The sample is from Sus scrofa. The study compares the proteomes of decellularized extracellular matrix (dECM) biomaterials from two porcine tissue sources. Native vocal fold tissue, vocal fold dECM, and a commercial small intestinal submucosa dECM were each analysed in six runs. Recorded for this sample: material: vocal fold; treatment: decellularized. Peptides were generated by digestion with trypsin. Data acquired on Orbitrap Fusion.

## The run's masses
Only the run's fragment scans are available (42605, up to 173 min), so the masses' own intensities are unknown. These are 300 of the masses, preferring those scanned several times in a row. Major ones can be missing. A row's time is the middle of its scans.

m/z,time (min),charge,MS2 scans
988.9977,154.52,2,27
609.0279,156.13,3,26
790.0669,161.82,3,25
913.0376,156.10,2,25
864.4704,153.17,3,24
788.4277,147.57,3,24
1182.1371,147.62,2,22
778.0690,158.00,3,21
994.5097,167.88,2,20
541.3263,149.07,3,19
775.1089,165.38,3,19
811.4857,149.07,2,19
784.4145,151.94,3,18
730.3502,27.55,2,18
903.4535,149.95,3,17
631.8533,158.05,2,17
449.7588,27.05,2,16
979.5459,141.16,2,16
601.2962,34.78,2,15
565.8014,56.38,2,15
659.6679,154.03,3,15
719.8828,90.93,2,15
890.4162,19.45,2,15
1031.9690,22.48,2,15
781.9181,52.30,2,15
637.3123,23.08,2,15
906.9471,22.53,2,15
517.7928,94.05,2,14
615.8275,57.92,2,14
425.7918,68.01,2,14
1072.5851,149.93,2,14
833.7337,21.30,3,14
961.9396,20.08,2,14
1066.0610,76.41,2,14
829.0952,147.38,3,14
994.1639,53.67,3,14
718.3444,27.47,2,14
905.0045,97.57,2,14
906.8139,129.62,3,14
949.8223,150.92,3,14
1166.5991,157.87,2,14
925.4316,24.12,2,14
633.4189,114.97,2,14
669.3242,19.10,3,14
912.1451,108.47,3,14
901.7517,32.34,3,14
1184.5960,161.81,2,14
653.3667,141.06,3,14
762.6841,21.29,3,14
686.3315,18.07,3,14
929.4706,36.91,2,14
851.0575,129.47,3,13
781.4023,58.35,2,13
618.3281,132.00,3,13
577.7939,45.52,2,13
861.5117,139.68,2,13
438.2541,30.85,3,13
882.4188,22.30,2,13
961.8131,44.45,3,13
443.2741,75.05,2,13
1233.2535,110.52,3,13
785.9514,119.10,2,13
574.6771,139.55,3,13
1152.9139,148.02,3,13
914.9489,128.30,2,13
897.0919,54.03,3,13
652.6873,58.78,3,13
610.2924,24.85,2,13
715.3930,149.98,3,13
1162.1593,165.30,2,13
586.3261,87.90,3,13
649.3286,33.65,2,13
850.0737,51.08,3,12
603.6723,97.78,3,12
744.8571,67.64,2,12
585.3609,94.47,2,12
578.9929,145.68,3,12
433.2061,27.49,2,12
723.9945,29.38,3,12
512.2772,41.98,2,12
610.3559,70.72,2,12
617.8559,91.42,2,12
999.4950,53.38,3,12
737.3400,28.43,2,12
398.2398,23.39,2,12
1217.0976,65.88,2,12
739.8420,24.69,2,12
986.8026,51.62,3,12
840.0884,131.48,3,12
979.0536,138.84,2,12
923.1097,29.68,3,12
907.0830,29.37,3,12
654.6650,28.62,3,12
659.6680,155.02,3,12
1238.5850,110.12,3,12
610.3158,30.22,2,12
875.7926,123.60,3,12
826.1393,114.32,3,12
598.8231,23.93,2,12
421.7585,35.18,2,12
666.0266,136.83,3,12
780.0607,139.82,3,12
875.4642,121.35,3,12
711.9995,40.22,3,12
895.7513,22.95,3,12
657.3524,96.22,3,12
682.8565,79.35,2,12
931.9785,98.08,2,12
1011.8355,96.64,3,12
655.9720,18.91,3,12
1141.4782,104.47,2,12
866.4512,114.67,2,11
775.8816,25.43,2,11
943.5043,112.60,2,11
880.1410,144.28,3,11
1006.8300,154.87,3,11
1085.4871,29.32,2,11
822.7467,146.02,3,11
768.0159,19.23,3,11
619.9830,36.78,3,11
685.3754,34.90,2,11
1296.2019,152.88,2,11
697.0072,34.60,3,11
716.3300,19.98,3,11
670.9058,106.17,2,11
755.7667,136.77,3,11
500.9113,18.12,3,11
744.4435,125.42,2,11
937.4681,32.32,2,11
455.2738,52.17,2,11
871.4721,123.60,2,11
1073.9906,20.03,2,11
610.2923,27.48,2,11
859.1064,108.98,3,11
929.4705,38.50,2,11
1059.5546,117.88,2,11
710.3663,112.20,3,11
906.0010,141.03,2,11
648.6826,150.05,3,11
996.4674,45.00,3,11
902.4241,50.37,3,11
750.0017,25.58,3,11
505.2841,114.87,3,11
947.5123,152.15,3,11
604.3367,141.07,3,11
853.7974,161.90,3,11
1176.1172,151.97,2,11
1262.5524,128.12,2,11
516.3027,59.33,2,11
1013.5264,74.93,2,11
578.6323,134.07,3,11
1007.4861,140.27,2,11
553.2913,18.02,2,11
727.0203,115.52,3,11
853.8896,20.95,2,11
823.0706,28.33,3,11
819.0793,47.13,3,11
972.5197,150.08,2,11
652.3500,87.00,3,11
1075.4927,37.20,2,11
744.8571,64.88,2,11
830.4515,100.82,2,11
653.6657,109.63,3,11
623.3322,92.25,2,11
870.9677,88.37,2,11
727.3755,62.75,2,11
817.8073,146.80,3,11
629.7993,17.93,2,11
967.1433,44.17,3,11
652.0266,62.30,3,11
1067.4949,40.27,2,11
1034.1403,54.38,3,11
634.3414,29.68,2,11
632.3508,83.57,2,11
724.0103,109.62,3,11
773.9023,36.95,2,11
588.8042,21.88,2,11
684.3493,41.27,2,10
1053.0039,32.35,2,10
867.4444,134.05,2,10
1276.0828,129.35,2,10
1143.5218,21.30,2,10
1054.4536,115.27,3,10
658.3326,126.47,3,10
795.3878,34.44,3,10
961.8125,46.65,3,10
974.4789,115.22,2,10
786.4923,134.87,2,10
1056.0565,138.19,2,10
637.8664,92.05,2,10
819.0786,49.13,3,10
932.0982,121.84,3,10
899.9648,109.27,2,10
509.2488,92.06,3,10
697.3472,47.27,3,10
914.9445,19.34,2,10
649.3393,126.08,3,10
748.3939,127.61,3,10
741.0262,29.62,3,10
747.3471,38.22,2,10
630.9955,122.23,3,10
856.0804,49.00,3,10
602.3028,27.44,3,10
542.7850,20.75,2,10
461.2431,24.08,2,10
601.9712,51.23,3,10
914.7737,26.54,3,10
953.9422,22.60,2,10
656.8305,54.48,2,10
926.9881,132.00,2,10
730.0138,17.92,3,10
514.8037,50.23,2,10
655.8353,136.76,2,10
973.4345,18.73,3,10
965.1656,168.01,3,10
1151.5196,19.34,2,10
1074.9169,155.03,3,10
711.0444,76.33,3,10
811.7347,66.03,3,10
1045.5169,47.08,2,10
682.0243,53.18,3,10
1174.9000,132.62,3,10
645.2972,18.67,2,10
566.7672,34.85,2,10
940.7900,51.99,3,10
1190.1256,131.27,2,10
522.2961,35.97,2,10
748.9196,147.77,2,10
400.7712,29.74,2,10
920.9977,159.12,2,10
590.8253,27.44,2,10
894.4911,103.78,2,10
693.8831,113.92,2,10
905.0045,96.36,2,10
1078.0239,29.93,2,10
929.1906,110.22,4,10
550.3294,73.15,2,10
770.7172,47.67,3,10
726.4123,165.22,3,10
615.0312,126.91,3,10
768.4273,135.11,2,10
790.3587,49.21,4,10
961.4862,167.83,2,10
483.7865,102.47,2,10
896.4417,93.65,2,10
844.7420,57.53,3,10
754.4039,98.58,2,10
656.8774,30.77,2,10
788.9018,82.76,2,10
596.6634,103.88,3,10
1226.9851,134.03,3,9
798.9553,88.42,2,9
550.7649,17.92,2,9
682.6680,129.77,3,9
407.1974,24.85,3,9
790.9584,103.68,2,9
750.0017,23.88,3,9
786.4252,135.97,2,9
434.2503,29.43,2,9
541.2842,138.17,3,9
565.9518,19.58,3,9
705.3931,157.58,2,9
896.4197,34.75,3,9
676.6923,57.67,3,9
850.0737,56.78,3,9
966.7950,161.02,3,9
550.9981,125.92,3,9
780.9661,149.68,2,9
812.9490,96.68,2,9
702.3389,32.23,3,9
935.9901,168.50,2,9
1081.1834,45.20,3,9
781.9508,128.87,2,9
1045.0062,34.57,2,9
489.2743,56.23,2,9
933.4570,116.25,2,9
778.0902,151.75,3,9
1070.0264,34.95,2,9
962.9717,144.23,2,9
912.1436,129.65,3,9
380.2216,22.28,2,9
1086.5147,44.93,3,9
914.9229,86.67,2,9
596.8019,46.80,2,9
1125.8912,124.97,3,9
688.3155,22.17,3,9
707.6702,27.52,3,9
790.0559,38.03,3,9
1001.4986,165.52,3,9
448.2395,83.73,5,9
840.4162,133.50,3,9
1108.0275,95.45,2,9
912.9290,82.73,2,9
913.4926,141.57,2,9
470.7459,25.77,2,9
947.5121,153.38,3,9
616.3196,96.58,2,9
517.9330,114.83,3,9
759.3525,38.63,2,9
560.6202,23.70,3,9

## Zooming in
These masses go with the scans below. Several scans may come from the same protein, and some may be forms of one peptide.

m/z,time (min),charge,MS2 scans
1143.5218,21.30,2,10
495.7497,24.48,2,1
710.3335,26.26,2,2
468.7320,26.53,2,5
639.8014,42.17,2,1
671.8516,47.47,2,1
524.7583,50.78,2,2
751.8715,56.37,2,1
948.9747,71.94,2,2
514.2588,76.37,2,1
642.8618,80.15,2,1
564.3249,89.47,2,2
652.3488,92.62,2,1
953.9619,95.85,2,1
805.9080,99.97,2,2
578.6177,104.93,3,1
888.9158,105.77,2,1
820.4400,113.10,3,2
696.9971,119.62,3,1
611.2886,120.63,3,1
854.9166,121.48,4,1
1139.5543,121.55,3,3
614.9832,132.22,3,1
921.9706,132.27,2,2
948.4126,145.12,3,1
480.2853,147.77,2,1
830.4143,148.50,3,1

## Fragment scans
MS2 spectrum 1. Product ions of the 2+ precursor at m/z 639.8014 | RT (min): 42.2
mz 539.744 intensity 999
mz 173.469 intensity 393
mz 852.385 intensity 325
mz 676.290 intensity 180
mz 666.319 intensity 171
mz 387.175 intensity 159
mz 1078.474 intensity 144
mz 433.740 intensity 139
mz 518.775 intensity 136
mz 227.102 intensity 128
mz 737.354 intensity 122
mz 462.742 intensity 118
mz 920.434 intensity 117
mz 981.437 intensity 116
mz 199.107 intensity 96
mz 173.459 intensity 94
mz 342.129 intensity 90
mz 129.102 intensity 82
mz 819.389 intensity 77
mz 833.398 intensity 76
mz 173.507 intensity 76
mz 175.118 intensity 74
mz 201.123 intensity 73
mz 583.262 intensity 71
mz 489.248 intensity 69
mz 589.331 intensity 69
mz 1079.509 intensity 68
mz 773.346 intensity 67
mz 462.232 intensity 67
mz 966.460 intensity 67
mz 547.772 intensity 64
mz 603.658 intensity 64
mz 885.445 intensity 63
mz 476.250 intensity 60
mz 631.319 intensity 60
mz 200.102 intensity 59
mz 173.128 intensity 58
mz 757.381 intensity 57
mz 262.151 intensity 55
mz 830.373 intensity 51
Labelled peaks: y1 +R 175.118 | y2 +S 262.151 | y4 +AE 462.232 | y6 +GF 666.319 | y7 +A 737.354 | y8 +D 852.385 | y9 +E 981.437 | y10 +P 1078.474 | y10++ 539.744 | y11++ +S 583.262 | b2 +IS 201.123 | a2 173.128 | internal PE-CO 199.107 | internal PE 227.102 | internal PED 342.129
Candidate peptides:
- ISPEDAGFAESR	almost certain

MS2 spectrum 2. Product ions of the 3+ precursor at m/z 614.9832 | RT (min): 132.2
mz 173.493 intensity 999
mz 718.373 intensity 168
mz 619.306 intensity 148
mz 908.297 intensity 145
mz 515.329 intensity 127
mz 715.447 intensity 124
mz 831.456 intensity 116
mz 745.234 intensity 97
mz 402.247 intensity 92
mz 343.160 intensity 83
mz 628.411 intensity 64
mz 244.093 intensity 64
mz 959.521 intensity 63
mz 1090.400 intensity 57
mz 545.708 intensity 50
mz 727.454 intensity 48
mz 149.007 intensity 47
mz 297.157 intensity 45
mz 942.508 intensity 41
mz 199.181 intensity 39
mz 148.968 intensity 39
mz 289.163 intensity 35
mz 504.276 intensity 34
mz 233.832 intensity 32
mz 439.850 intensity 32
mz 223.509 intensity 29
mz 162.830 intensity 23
Labelled peaks: y4 504.276 | y5 +D 619.306 | y6 +V 718.373 | y7 +L 831.456 | y8 +Q 959.521 | b3 +GDA 244.093 | b4 +V 343.160
Candidate peptides:
- GDAVVGAWQQLVDDTLR	highly likely

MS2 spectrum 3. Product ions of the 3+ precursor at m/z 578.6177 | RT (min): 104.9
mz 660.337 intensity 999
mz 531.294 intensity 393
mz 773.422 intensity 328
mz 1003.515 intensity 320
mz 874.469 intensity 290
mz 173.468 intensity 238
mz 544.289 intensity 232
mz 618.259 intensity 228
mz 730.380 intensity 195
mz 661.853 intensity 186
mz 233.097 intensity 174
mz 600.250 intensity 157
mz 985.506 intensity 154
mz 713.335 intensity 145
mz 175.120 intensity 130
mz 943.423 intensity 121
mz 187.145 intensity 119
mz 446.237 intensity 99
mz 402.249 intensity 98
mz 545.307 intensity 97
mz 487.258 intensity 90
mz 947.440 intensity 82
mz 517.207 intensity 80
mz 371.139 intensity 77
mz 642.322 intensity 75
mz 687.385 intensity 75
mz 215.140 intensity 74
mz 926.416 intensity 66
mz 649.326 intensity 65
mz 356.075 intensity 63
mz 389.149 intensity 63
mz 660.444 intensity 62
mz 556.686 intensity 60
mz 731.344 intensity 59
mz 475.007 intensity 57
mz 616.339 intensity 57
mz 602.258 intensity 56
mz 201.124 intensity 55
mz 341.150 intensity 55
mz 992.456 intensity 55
Labelled peaks: y1 +R 175.120 | y3 +NI 402.249 | y4 +E 531.294 | y5 +E 660.337 | y6 +I 773.422 | y7 +T 874.469 | y8 +E 1003.515 | b3 +C[+58.0055]VQ 389.149 | b4 +Q 517.207 | b5 +T 618.259 | b6 +I 731.344 | y5-H2O 642.322 | y8-H2O 985.506 | b3-H2O 371.139 | b5-H2O 600.250 | b6-H2O 713.335 | b8-H2O 943.423 | a2 233.097 | internal TI-CO 187.145 | internal TI 215.140
Candidate peptides:
- C[+58.0055]VQQTIETIEENIR	almost certain
Probably mixed in: VIFLEDDDVAAVVDGR/3 at m/z 578.30, with y4 446.237 | y5 545.307 | y7 687.385 | b8 947.440

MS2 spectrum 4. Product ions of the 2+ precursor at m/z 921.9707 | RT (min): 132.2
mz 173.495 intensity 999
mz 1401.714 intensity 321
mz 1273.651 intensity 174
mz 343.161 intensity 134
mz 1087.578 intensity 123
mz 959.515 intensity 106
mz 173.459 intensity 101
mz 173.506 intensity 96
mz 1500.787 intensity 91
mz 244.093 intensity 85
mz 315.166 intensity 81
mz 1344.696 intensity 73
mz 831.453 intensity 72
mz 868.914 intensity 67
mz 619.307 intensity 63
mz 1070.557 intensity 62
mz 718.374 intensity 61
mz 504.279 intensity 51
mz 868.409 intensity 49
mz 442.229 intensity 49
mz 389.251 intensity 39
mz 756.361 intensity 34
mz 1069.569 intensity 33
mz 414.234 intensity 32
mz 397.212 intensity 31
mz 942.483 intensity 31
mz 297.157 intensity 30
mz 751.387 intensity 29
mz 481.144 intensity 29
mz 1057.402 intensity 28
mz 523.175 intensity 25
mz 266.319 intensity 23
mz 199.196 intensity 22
The same neutral mass as scan 2, in a different charge state and at about the same time. Shared peaks include that scan's b3, b4, y4, y5, y6, y7 and y8.
Labelled peaks: y3 +TLR 389.251 | y4 +D 504.279 | y5 +D 619.307 | y6 +V 718.374 | y7 +L 831.453 | y8 +Q 959.515 | y9 +Q 1087.578 | y10 +W 1273.651 | y11 +A 1344.696 | y12 +G 1401.714 | y13 +V 1500.787 | b3 +GDA 244.093 | b4 +V 343.161 | b5 +V 442.229 | b8 +GAW 756.361 | y8-NH3 942.483 | y9-H2O 1069.569 | y9-NH3 1070.557 | a4 315.166 | a5 414.234
Candidate peptides:
- GDAVVGAWQQLVDDTLR	almost certain

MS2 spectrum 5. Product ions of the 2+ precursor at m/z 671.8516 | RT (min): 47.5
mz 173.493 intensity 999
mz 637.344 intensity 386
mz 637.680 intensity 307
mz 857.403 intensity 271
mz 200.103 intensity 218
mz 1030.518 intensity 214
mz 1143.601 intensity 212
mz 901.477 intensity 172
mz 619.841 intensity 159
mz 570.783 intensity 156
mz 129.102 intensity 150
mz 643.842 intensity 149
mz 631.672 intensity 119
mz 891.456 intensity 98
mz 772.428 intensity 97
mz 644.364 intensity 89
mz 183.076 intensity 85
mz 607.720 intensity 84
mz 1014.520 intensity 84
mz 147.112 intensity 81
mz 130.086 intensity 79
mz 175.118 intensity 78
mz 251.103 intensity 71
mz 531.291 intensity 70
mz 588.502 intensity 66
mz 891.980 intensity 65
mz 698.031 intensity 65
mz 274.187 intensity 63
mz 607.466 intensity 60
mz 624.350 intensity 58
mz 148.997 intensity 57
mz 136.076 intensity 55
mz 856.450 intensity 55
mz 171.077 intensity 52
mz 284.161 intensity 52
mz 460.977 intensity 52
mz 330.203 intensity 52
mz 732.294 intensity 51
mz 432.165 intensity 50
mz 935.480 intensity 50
Labelled peaks: y1 +R 175.118 | y2 +V 274.187 | y4 +QE 531.291 | y5 +L 644.364 | y6 +Q 772.428 | y7 +E 901.477 | y8 +E 1030.518 | y9 +L 1143.601 | b2 +AQ 200.103 | b2-NH3 183.076
Candidate peptides:
- AQLEEQLQEVR	almost certain

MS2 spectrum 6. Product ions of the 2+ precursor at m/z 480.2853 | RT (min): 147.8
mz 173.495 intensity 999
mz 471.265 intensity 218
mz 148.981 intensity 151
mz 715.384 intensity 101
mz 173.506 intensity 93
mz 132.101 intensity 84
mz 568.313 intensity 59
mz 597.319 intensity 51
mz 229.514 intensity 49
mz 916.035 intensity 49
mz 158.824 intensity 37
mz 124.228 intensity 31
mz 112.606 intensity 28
Labelled peaks: y1 +L 132.101 | b4 471.265 | b5 +P 568.313 | b6 +F 715.384
Candidate peptides:
- M[+15.9949]PIIPFLL	almost certain

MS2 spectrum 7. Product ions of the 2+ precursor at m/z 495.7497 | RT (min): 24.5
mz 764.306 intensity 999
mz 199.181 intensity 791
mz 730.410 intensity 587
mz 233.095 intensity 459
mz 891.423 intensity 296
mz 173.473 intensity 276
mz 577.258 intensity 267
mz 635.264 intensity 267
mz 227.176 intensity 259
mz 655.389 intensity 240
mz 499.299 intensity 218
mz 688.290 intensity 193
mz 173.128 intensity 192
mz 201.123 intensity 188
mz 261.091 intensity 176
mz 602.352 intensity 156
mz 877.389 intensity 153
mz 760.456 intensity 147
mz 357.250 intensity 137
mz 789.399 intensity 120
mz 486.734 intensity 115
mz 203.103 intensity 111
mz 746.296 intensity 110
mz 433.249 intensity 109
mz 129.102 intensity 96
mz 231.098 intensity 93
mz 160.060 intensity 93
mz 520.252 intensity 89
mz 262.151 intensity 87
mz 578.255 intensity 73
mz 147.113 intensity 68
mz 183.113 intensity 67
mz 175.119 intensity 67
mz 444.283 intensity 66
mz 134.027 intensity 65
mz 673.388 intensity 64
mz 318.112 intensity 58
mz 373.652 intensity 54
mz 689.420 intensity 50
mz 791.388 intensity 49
Labelled peaks: y1 +K 147.113 | y3 +PL 357.250 | y4 +S 444.283 | y6 +SA 602.352 | y7 +A 673.388 | y8 +G 730.410 | y9 +C[+58.0055] 891.423 | b2 +VC[+58.0055] 261.091 | b3 +G 318.112 | y1-H2O 129.102 | a2 233.095
Candidate peptides:
- VC[+58.0055]GASASPLK	almost certain

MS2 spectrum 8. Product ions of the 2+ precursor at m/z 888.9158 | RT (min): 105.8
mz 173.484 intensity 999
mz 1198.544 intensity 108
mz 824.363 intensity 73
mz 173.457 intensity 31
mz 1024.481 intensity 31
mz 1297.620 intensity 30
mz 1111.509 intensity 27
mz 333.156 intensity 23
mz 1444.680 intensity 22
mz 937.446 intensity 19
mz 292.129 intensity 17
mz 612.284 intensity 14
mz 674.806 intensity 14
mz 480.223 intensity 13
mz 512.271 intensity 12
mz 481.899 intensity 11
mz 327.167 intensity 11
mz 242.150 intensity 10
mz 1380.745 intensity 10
Labelled peaks: y4 612.284 | y6 +PD 824.363 | y7 +L 937.446 | y8 +S 1024.481 | y9 +S 1111.509 | y10 +S 1198.544 | y11 +V 1297.620 | y12 +F 1444.680 | b3 +GFQ 333.156 | b4 +F 480.223
Candidate peptides:
- GFQFVSSSLPDIC[+58.0055]YR	almost certain

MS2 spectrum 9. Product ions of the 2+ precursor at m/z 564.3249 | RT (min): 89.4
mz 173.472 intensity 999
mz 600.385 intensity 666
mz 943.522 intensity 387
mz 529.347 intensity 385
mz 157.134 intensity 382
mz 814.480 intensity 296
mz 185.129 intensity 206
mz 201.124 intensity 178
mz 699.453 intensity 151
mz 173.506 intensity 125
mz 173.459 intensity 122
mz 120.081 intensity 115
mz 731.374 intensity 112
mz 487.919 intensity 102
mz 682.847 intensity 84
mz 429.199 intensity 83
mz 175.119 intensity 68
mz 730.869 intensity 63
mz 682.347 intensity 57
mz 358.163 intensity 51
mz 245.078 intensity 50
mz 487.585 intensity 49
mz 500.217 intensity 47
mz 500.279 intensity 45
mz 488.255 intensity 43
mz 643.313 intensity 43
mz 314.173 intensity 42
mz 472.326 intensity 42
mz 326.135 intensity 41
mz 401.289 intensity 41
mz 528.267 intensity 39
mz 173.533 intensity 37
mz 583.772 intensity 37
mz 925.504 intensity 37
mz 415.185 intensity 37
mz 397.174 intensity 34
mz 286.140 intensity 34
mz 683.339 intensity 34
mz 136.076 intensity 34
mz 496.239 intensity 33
Labelled peaks: y1 +R 175.119 | y3 +LL 401.289 | y4 +A 472.326 | y5 +G 529.347 | y6 +A 600.385 | y7 +V 699.453 | y8 +D 814.480 | y9 +E 943.522 | b2 +AL 185.129 | b3 +E 314.173 | b4 +D 429.199 | b5 +V 528.267 | y9-H2O 925.504 | a2 157.134 | internal ED 245.078 | internal DVA 286.140 | internal LED 358.163 | internal EDVA 415.185
Candidate peptides:
- ALEDVAGALLR	almost certain

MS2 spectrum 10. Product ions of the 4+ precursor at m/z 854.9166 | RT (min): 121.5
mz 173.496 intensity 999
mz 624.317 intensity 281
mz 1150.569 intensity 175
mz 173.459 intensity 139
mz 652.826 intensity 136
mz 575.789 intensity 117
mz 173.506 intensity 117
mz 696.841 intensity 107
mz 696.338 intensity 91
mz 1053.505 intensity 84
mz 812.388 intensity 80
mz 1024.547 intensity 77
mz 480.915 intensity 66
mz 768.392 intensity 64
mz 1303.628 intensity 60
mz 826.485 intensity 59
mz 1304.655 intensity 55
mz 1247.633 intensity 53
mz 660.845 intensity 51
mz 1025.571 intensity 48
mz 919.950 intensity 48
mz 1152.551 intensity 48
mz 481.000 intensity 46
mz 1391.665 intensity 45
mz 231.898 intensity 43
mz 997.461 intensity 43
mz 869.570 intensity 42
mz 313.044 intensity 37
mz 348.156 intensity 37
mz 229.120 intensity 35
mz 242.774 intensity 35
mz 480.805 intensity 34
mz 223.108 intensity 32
Labelled peaks: y9 1053.505 | y10 +P 1150.569 | y10++ 575.789 | y11 +P 1247.633 | y11++ 624.317 | y12 +G 1304.655 | y12++ 652.826 | y13 +S 1391.665 | y13++ 696.338 | b7 812.388 | a2 223.108 | internal FEA 348.156 | y13++ M+1 696.841
Candidate peptides:
- SYIEGYVPSQADVAVFEAVSGPPPADLC[+58.0055]HALR	about even

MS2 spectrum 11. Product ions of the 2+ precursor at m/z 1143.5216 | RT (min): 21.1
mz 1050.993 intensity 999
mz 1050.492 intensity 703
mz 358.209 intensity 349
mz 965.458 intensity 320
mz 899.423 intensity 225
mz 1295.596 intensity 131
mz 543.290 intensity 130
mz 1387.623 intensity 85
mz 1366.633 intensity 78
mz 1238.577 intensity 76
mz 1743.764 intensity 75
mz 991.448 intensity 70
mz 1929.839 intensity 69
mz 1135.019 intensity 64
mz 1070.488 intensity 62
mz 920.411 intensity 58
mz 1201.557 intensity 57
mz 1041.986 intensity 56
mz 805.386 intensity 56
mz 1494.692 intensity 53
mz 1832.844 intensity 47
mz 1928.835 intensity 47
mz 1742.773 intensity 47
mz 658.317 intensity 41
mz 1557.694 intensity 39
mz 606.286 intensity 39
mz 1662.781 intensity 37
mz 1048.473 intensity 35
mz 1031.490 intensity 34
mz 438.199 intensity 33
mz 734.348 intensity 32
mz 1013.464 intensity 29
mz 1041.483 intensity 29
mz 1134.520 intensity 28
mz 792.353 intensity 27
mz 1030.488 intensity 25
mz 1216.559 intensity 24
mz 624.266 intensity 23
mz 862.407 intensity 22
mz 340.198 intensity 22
Labelled peaks: none
Candidate peptides: no peptide assigned

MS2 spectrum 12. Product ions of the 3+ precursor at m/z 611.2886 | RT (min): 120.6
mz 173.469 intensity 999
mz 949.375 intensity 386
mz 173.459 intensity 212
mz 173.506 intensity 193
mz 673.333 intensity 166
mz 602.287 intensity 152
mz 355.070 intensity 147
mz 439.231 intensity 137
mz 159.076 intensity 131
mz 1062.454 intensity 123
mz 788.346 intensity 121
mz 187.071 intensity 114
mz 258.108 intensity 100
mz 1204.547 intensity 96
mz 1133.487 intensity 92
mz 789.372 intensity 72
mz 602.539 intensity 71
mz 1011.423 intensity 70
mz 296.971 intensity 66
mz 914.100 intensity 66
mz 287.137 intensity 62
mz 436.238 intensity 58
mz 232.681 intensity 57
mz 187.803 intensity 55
Labelled peaks: y3 +YTR 439.231 | y4 +Y 602.287 | y5 +A 673.333 | y6 +D 788.346 | y7 +C[+58.0055] 949.375 | y8 +L 1062.454 | y9 +A 1133.487 | y10 +A 1204.547 | b2 +DA 187.071 | b3 +A 258.108 | a2 159.076
Candidate peptides:
- DAAVSALAALC[+58.0055]DAYYTR	almost certain

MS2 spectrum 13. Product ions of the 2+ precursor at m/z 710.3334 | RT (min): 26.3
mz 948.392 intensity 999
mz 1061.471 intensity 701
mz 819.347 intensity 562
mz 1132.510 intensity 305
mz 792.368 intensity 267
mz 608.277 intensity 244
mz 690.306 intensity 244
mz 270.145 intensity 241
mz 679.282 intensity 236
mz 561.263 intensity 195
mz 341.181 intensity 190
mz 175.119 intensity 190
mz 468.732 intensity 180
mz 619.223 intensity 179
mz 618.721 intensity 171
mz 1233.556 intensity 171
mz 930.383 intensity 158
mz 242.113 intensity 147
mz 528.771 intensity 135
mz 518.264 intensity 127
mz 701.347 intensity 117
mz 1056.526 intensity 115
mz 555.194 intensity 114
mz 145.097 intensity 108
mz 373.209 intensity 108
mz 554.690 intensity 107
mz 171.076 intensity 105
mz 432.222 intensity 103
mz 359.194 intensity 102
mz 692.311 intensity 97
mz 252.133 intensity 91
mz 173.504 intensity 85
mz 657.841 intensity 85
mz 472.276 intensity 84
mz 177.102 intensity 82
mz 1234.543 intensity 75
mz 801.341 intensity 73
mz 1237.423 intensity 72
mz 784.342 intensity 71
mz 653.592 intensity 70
Labelled peaks: y1 +R 175.119 | y3 +QE 432.222 | y4 +E 561.263 | y5 +E 690.306 | y6 +E 819.347 | y7 +E 948.392 | y8 +L 1061.471 | y9 +A 1132.510 | y10 +T 1233.556 | b4 359.194 | b5 +L 472.276 | y6-H2O 801.341 | y7-H2O 930.383 | y10-H2O++ 608.277 | b3-H2O 270.145 | b4-H2O 341.181 | internal STAL 373.209
Candidate peptides:
- VSTALEEEEQER	almost certain

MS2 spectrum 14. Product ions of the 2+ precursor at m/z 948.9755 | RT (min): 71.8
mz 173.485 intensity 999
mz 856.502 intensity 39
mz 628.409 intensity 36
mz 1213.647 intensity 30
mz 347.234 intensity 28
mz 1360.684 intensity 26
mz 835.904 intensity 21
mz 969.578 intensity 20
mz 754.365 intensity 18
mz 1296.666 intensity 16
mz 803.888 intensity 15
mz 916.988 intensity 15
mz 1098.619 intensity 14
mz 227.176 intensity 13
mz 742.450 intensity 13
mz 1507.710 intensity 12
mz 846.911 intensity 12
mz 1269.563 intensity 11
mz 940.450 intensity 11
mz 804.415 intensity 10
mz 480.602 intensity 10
Labelled peaks: y3 +TVK 347.234 | y6 +PAL 628.409 | y7 +N 742.450 | y8 +N 856.502 | y9 +I 969.578 | y10 +E 1098.619 | y11 +D 1213.647 | y12 +M[+15.9949] 1360.684 | y13 +M[+15.9949] 1507.710 | y13++ 754.365 | y14++ +Y 835.904 | b2 +IL 227.176 | b10 1269.563 | precursor-CH4SO++ 916.988 | precursor-NH3++ 940.450
Candidate peptides:
- ILYM[+15.9949]M[+15.9949]DEINNPALTVK	almost certain

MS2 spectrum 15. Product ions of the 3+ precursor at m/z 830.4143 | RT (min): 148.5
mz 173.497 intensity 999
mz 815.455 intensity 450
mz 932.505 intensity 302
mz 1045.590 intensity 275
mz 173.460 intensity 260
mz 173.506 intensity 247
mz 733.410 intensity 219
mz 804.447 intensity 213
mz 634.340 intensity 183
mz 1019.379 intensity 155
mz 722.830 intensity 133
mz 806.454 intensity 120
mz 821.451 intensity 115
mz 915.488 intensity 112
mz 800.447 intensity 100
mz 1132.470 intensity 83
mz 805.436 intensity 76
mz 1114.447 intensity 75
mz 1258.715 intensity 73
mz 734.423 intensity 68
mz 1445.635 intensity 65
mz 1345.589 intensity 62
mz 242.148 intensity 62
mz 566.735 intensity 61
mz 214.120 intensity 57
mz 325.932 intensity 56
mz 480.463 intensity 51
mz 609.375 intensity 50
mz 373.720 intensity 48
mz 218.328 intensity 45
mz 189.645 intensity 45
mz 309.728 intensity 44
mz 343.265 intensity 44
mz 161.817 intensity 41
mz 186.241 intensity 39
Labelled peaks: y6 634.340 | y7 +V 733.410 | y8 +A 804.447 | y9 +Q 932.505 | y10 +L 1045.590 | y12 +NV 1258.715 | b9 1019.379 | b10 +I 1132.470 | b12 +VN 1345.589 | y9-NH3 915.488 | b10-H2O 1114.447
Candidate peptides:
- VSEESEDQDIVNVLQAVSESLAK	highly likely

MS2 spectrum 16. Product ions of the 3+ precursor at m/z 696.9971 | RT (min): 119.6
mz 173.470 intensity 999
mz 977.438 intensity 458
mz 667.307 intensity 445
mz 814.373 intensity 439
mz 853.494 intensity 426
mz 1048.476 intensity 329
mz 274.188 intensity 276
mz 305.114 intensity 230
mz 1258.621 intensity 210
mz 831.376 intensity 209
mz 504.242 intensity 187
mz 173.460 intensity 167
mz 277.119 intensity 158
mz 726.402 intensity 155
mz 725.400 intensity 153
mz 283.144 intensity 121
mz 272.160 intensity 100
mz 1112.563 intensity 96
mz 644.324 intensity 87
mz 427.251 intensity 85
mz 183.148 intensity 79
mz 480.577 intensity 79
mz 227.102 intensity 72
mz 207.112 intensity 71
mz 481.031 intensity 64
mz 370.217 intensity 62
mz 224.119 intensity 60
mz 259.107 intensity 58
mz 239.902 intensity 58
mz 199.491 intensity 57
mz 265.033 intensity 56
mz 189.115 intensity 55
Labelled peaks: y2 +VR 274.188 | y4 +DD 504.242 | y5 +Y 667.307 | y6 +F 814.373 | y7 +Y 977.438 | y8 +A 1048.476 | y10 +PL 1258.621 | b3 +SAI 272.160 | b8 831.376 | b11 +PLA 1112.563 | internal EP 227.102
Candidate peptides:
- SAILDSDEPLAYFYDDVR	highly likely

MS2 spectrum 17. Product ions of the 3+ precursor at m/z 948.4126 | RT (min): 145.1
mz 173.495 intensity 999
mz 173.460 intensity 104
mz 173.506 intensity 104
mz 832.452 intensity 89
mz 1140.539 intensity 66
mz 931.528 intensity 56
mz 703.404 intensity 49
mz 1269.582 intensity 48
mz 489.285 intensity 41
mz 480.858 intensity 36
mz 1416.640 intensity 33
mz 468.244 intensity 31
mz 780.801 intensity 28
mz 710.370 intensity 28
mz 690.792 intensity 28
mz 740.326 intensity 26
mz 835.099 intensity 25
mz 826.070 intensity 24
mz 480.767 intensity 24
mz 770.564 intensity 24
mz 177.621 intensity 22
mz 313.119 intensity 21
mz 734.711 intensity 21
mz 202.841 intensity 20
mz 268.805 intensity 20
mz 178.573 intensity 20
Labelled peaks: y4 468.244 | y6 +EL 710.370 | y10 1140.539 | y11 +E 1269.582 | y12 +F 1416.640
Candidate peptides:
- FDENDVITC[+58.0055]FANFESDEVELSYAK	about even

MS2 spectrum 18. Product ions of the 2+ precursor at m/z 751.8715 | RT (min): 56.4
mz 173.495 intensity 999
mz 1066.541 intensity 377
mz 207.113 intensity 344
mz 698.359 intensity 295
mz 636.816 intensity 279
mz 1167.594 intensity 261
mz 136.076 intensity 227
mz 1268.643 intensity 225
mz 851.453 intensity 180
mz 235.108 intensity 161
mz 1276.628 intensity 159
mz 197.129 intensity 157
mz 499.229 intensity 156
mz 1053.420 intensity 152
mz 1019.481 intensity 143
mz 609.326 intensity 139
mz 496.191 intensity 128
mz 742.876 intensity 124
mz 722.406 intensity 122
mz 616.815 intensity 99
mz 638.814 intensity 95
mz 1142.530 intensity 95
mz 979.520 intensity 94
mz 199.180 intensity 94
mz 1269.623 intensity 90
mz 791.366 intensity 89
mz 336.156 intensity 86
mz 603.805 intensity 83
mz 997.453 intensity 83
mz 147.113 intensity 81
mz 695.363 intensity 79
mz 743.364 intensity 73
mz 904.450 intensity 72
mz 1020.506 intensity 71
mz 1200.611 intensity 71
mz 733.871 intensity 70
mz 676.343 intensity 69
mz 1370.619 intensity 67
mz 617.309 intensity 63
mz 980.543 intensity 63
Labelled peaks: y1 +K 147.113 | y5 609.326 | y6 +I 722.406 | y7 +E 851.453 | y8 +Q 979.520 | y9 +S 1066.541 | y10 +T 1167.594 | y11 +T 1268.643 | b2 +AY 235.108 | b3 +T 336.156 | a2 207.113 | precursor-H2O++ 742.876 | precursor-NH3++ 743.364 | imm. Y 136.076
Candidate peptides:
- AYTTSQEIYEAVK	almost certain
Probably mixed in: LLGSIDIDHTQYK/2 at m/z 751.90, with y5 676.343 | y6 791.366 | y7 904.450 | y8 1019.481 | y11 1276.628

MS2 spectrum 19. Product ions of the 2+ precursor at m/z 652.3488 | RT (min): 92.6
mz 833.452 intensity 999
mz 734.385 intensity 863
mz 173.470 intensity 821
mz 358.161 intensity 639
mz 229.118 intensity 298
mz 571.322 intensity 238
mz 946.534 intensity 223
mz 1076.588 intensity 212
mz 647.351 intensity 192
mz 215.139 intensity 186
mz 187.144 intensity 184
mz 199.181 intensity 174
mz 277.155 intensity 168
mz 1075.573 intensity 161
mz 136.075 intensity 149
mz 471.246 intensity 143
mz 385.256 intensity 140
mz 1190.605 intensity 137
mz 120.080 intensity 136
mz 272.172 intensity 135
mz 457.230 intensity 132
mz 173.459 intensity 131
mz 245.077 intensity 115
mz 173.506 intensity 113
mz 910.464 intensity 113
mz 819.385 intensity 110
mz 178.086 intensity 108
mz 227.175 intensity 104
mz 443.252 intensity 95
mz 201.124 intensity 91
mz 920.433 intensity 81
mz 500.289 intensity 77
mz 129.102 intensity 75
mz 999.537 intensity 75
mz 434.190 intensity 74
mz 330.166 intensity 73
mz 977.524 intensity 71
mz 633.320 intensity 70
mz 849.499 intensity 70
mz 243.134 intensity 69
Labelled peaks: y2 +PR 272.172 | y3 +L 385.256 | y4 +D 500.289 | y5 +F 647.351 | y6 +S 734.385 | y7 +V 833.452 | y8 +I 946.534 | y9 +E 1075.573 | y10 +D 1190.605 | b2 +ID 229.118 | b3 +E 358.161 | b4 +I 471.246 | a2 201.124 | a3 330.166 | a4 443.252 | internal EI-CO 215.139 | internal EI 243.134 | internal DE 245.077 | internal DEIV 457.230 | imm. F 120.080
Candidate peptides:
- IDEIVSFDLPR	almost certain

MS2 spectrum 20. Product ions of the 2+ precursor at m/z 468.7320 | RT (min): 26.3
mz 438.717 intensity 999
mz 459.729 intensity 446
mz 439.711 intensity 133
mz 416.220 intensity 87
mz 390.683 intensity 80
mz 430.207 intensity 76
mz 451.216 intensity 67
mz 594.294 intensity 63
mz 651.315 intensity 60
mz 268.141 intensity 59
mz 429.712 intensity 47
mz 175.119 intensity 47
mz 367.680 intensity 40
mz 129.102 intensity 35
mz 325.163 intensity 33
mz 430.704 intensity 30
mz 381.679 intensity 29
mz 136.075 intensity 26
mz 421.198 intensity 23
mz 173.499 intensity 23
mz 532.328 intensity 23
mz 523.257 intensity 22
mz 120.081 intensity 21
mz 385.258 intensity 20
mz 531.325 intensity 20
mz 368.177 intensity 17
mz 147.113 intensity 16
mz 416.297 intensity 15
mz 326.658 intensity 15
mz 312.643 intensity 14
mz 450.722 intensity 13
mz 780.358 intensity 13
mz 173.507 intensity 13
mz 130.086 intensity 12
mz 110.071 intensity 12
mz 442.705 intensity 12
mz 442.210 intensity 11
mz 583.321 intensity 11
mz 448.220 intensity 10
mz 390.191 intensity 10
Labelled peaks: none
Candidate peptides: not identified

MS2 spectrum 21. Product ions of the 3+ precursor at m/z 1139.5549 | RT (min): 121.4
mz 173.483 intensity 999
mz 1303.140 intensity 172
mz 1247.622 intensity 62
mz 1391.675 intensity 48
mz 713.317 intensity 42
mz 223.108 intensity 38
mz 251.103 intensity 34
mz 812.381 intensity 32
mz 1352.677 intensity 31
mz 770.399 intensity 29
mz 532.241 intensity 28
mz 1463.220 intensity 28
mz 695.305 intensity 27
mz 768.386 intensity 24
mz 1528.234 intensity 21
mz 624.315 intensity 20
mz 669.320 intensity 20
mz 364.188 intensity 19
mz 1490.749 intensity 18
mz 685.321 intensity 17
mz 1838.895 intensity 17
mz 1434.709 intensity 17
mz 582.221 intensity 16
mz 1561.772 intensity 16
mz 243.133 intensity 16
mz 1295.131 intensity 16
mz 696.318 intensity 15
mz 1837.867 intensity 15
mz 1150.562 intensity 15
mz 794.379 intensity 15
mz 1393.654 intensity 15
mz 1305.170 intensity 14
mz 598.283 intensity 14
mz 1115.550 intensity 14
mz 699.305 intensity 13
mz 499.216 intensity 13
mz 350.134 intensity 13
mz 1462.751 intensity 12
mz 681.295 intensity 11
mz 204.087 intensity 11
Labelled peaks: y6 770.399 | y10 1150.562 | y11 +P 1247.622 | y11++ 624.315 | y13 +SG 1391.675 | y14 +V 1490.749 | y15 +A 1561.772 | y25++ 1303.140 | y26++ +V 1352.677 | b2 +SY 251.103 | b3 +I 364.188 | b6 +EGY 713.317 | b7 +V 812.381 | b5-H2O 532.241 | b6-H2O 695.305 | b7-H2O 794.379 | a2 223.108 | a6 685.321 | internal EGY 350.134 | internal PSQAD 499.216 | internal PSQADV 598.283
Candidate peptides:
- SYIEGYVPSQADVAVFEAVSGPPPADLC[+58.0055]HALR	highly likely

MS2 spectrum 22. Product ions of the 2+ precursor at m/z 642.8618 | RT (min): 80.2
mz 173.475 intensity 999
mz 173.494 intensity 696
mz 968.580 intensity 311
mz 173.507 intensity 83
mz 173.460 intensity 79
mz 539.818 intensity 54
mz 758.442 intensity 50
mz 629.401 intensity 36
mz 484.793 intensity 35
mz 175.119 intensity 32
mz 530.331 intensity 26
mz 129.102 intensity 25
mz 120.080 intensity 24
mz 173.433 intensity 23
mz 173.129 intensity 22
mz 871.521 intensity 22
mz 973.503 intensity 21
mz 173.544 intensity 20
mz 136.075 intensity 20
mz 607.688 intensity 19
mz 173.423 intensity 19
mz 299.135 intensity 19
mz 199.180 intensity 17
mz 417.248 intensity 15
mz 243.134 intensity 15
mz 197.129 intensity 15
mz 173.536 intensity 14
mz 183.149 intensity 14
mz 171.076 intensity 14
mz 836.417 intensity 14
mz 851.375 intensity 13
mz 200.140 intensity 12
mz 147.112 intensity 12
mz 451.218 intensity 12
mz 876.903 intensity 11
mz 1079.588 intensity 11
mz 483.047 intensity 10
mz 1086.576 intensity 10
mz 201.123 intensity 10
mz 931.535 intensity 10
Labelled peaks: y1 +R 175.119 | y3 +LE 417.248 | y4 +L 530.331 | y5 +V 629.401 | y6 +E 758.442 | y7 +I 871.521 | y8 +P 968.580 | y8++ 484.793 | y9-H2O++ 539.818 | b2-H2O 171.076 | b3-H2O 299.135
Candidate peptides:
- TSQPIEVLLER	almost certain

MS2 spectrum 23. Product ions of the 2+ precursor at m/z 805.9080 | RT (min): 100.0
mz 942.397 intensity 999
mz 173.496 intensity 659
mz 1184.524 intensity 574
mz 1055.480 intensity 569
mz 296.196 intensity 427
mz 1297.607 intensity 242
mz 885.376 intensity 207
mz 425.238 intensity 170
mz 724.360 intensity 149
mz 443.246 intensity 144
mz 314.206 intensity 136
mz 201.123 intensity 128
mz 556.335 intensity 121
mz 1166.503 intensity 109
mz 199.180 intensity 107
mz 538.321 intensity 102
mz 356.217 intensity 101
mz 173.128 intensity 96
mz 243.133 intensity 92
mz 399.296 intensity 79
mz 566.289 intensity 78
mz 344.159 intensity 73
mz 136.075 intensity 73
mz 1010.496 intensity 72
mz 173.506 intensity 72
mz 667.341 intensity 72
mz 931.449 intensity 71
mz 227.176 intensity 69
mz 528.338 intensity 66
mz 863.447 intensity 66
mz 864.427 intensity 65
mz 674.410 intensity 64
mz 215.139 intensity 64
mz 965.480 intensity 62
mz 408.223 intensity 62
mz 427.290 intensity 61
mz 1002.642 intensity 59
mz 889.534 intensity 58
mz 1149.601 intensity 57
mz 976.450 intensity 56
Labelled peaks: y3 +NFK 408.223 | y5 +GT 566.289 | y6 +T 667.341 | y7 +G 724.360 | y8 +C[+58.0055] 885.376 | y9 +G 942.397 | y10 +L 1055.480 | y11 +E 1184.524 | y12 +L 1297.607 | b2 +LS 201.123 | b3 +L 314.206 | b4 +L 427.290 | b5 +E 556.335 | y11-H2O 1166.503 | b3-H2O 296.196 | b5-H2O 538.321 | a2 173.128 | a4 399.296 | a5 528.338 | internal LL-CO 199.180 | internal LE-CO 215.139 | internal LL 227.176 | internal LE 243.133 | internal LLE 356.217 | internal SLLE 443.246
Candidate peptides:
- LSLLELGC[+58.0055]GTGTNFK	almost certain

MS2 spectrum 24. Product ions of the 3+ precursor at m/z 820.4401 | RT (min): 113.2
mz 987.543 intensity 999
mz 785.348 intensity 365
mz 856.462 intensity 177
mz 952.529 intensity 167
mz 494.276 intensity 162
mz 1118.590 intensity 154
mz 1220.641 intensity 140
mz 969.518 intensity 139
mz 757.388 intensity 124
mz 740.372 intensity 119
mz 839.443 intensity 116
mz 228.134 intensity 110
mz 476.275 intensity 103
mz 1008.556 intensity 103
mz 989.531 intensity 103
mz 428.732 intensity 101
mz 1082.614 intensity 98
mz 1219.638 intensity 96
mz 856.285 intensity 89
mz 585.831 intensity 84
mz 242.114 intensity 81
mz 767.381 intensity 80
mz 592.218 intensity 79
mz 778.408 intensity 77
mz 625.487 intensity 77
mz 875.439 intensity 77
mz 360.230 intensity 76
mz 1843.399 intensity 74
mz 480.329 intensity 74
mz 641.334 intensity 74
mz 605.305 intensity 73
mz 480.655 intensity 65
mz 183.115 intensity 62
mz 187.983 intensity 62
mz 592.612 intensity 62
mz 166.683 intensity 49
Labelled peaks: y4 476.275 | y9 987.543 | y9++ 494.276 | y10 +M 1118.590 | y11 +T 1219.638 | b2 +LN 228.134 | b7 757.388 | b8 +V 856.462 | b10 +LL 1082.614 | y9-H2O 969.518 | b7-NH3 740.372 | b8-NH3 839.443 | b9-NH3 952.529 | y11 M+1 1220.641
Candidate peptides:
- LNSNTQVVLLSATMPSDVLEVTK	highly likely

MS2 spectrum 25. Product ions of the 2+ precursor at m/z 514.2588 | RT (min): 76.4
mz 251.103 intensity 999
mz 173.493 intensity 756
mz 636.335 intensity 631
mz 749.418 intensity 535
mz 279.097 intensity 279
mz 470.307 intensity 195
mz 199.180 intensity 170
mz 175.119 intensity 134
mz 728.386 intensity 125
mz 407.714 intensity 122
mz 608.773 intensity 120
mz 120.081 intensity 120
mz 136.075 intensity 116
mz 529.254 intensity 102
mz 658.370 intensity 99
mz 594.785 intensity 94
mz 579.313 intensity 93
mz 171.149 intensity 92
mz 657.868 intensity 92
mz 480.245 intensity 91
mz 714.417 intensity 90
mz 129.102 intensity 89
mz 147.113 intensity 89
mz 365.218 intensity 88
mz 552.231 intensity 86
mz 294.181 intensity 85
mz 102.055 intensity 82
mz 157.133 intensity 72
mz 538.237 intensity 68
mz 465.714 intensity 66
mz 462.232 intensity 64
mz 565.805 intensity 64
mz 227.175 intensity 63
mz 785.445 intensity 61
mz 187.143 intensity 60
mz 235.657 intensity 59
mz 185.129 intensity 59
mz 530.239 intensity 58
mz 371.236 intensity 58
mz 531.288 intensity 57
Labelled peaks: y1 +K 147.113 | y2 +F 294.181 | y3 +A 365.218 | y4 +D 480.245 | y5 +V 579.313 | y6 +G 636.335 | y7 +L 749.418 | b2 +DY 279.097 | y1-H2O 129.102 | y4-H2O 462.232 | a2 251.103 | imm. F 120.081 | imm. Y 136.075
Candidate peptides:
- DYLGVDAFK	almost certain

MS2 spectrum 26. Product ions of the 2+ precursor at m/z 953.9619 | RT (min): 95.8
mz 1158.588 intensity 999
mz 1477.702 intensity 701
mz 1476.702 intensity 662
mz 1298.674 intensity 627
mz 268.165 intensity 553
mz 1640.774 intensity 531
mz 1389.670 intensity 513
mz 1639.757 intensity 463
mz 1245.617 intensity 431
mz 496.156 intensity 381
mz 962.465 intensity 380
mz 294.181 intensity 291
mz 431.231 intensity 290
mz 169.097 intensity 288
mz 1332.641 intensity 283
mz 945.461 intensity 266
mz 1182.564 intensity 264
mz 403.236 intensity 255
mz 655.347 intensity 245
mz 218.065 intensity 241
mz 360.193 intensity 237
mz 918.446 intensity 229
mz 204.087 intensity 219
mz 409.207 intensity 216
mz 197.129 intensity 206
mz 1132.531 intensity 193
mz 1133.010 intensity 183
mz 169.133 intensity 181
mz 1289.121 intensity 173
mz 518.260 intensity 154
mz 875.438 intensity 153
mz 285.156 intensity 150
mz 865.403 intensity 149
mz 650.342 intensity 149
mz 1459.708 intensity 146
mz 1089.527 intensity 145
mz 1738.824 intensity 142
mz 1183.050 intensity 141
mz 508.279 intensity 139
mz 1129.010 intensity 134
Labelled peaks: y2 +FK 294.181 | y3 +D 409.207 | y4 +V 508.279 | y5 +F 655.347 | y7 +GY 875.438 | y8 +S 962.465 | y10 +PV 1158.588 | y11 +S 1245.617 | y12 +S 1332.641 | y13 +G 1389.670 | y14 +S 1476.702 | y15 +Y 1639.757 | y16 +V 1738.824 | y17++ +P 918.446 | b2 +AP 169.097 | b3 +V 268.165 | b4 +Y 431.231 | b5 +S 518.260 | b10 945.461 | b12 +SG 1089.527 | a4 403.236 | internal PV-CO 169.133 | internal PV 197.129 | internal PVY 360.193 | y14 M+1 1477.702
Candidate peptides:
- APVYSGSSPVSGYFVDFK	almost certain

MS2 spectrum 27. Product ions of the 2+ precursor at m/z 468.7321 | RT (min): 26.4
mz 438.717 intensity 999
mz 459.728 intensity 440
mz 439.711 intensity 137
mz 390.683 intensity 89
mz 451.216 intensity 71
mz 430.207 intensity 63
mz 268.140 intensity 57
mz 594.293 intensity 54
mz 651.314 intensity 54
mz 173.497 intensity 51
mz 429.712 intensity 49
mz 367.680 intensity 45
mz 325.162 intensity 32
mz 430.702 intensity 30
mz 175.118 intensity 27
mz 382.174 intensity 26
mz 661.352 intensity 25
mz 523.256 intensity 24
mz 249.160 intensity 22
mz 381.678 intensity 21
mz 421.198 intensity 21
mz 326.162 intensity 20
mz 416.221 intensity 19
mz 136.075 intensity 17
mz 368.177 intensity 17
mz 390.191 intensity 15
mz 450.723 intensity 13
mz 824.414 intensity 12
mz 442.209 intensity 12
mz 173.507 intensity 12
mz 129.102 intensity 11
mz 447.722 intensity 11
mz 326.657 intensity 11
Labelled peaks: none
Candidate peptides: unassigned

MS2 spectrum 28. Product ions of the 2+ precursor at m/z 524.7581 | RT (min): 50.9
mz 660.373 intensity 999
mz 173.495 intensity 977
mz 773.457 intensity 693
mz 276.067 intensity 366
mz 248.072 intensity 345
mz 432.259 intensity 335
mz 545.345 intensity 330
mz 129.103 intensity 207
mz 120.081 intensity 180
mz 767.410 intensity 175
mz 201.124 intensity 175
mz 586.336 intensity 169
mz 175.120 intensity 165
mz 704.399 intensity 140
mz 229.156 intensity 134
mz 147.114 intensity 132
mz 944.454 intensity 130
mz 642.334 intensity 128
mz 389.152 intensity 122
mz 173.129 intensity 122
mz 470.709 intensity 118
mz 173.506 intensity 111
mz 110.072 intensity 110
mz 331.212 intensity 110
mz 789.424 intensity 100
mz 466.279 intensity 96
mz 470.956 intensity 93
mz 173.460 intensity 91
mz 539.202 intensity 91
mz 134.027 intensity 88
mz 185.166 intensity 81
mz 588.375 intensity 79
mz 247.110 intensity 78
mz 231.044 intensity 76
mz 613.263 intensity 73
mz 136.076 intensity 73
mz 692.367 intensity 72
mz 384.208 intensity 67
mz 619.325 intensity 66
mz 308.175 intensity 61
Labelled peaks: y1 +R 175.120 | y3 +GV 331.212 | y4 +T 432.259 | y5 +I 545.345 | y6 +D 660.373 | y7 +I 773.457 | b2 +NC[+58.0055] 276.067 | b3 +I 389.152 | a2 248.072
Candidate peptides:
- NC[+58.0055]IDITGVR	almost certain

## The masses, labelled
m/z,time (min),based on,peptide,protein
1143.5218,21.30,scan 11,unknown,-
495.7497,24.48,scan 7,VC[+58.0055]GASASPLK,MYOM2
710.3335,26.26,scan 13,VSTALEEEEQER,MYOM2
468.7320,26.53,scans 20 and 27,unknown,-
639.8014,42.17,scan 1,ISPEDAGFAESR,Tubulin-specific chaperone D (A0A481B9W3)
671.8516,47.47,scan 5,AQLEEQLQEVR,EPS15
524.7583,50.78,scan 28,NC[+58.0055]IDITGVR,"Lectin, mannose binding 2 (A0A8D2BUM3)"
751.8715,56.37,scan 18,AYTTSQEIYEAVK,MICOS complex subunit (A0A8D0MIB2)
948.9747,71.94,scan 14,ILYM[+15.9949]M[+15.9949]DEINNPALTVK,MT-CO2
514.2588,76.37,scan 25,DYLGVDAFK,Endoplasmic reticulum aminopeptidase 1 (A0A8D0ZA67)
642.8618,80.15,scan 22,TSQPIEVLLER,Vinexin (A0A8D1D6N6)
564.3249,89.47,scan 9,ALEDVAGALLR,Tubulin-specific chaperone D (A0A481B9W3)
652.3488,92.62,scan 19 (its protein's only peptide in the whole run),IDEIVSFDLPR,von Willebrand factor A domain containing 1 (A0A4X1WAA7) (rests on one peptide)
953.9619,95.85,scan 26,APVYSGSSPVSGYFVDFK,MYOM2
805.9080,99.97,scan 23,LSLLELGC[+58.0055]GTGTNFK,Methyltransferase type 11 domain-containing protein (A0A8D1R9W9)
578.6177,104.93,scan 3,C[+58.0055]VQQTIETIEENIR,Endoplasmic reticulum aminopeptidase 1 (A0A8D0ZA67)
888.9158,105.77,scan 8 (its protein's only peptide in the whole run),GFQFVSSSLPDIC[+58.0055]YR,CCHC-type zinc finger nucleic acid binding protein (A0A480V605) (rests on one peptide)
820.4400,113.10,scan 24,LNSNTQVVLLSATMPSDVLEVTK,a variant or close relative of RNA helicase (A0A8D1XGK8)
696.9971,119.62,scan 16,SAILDSDEPLAYFYDDVR,ACSL1
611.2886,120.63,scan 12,DAAVSALAALC[+58.0055]DAYYTR,Tubulin-specific chaperone D (A0A481B9W3)
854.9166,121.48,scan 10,SYIEGYVPSQADVAVFEAVSGPPPADLC[+58.0055]HALR (uncertain),"EEF1B, if the peptide is right"
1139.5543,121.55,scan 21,SYIEGYVPSQADVAVFEAVSGPPPADLC[+58.0055]HALR,EEF1B
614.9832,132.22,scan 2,GDAVVGAWQQLVDDTLR,Tubulin-specific chaperone D (A0A481B9W3)
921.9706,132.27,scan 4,GDAVVGAWQQLVDDTLR,Tubulin-specific chaperone D (A0A481B9W3)
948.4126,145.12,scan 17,FDENDVITC[+58.0055]FANFESDEVELSYAK (uncertain),"Heterogeneous nuclear ribonucleoprotein U (A0A4X1T3W7), if the peptide is right"
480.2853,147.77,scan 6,M[+15.9949]PIIPFLL,Very-long-chain enoyl-CoA reductase (A0A480J4M0)
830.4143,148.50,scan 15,VSEESEDQDIVNVLQAVSESLAK,GCC2

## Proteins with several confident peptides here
- Scans 1, 2, 4, 9 and 12: 4 peptides of Tubulin-specific chaperone D (A0A481B9W3). These scans cover residues 702-718, 733-749, 810-821 and 1025-1035 of its 1198 residues.
- Scans 3 and 25: 2 peptides of Endoplasmic reticulum aminopeptidase 1 (A0A8D0ZA67). These scans cover residues 562-570 and 1019-1032 of its 1053 residues.
- Scans 7, 13 and 26: 3 peptides of Myomesin 2 (MYOM2, A0A8D1E6J6). These scans cover residues 88-99, 857-874 and 1252-1261 of its 1484 residues.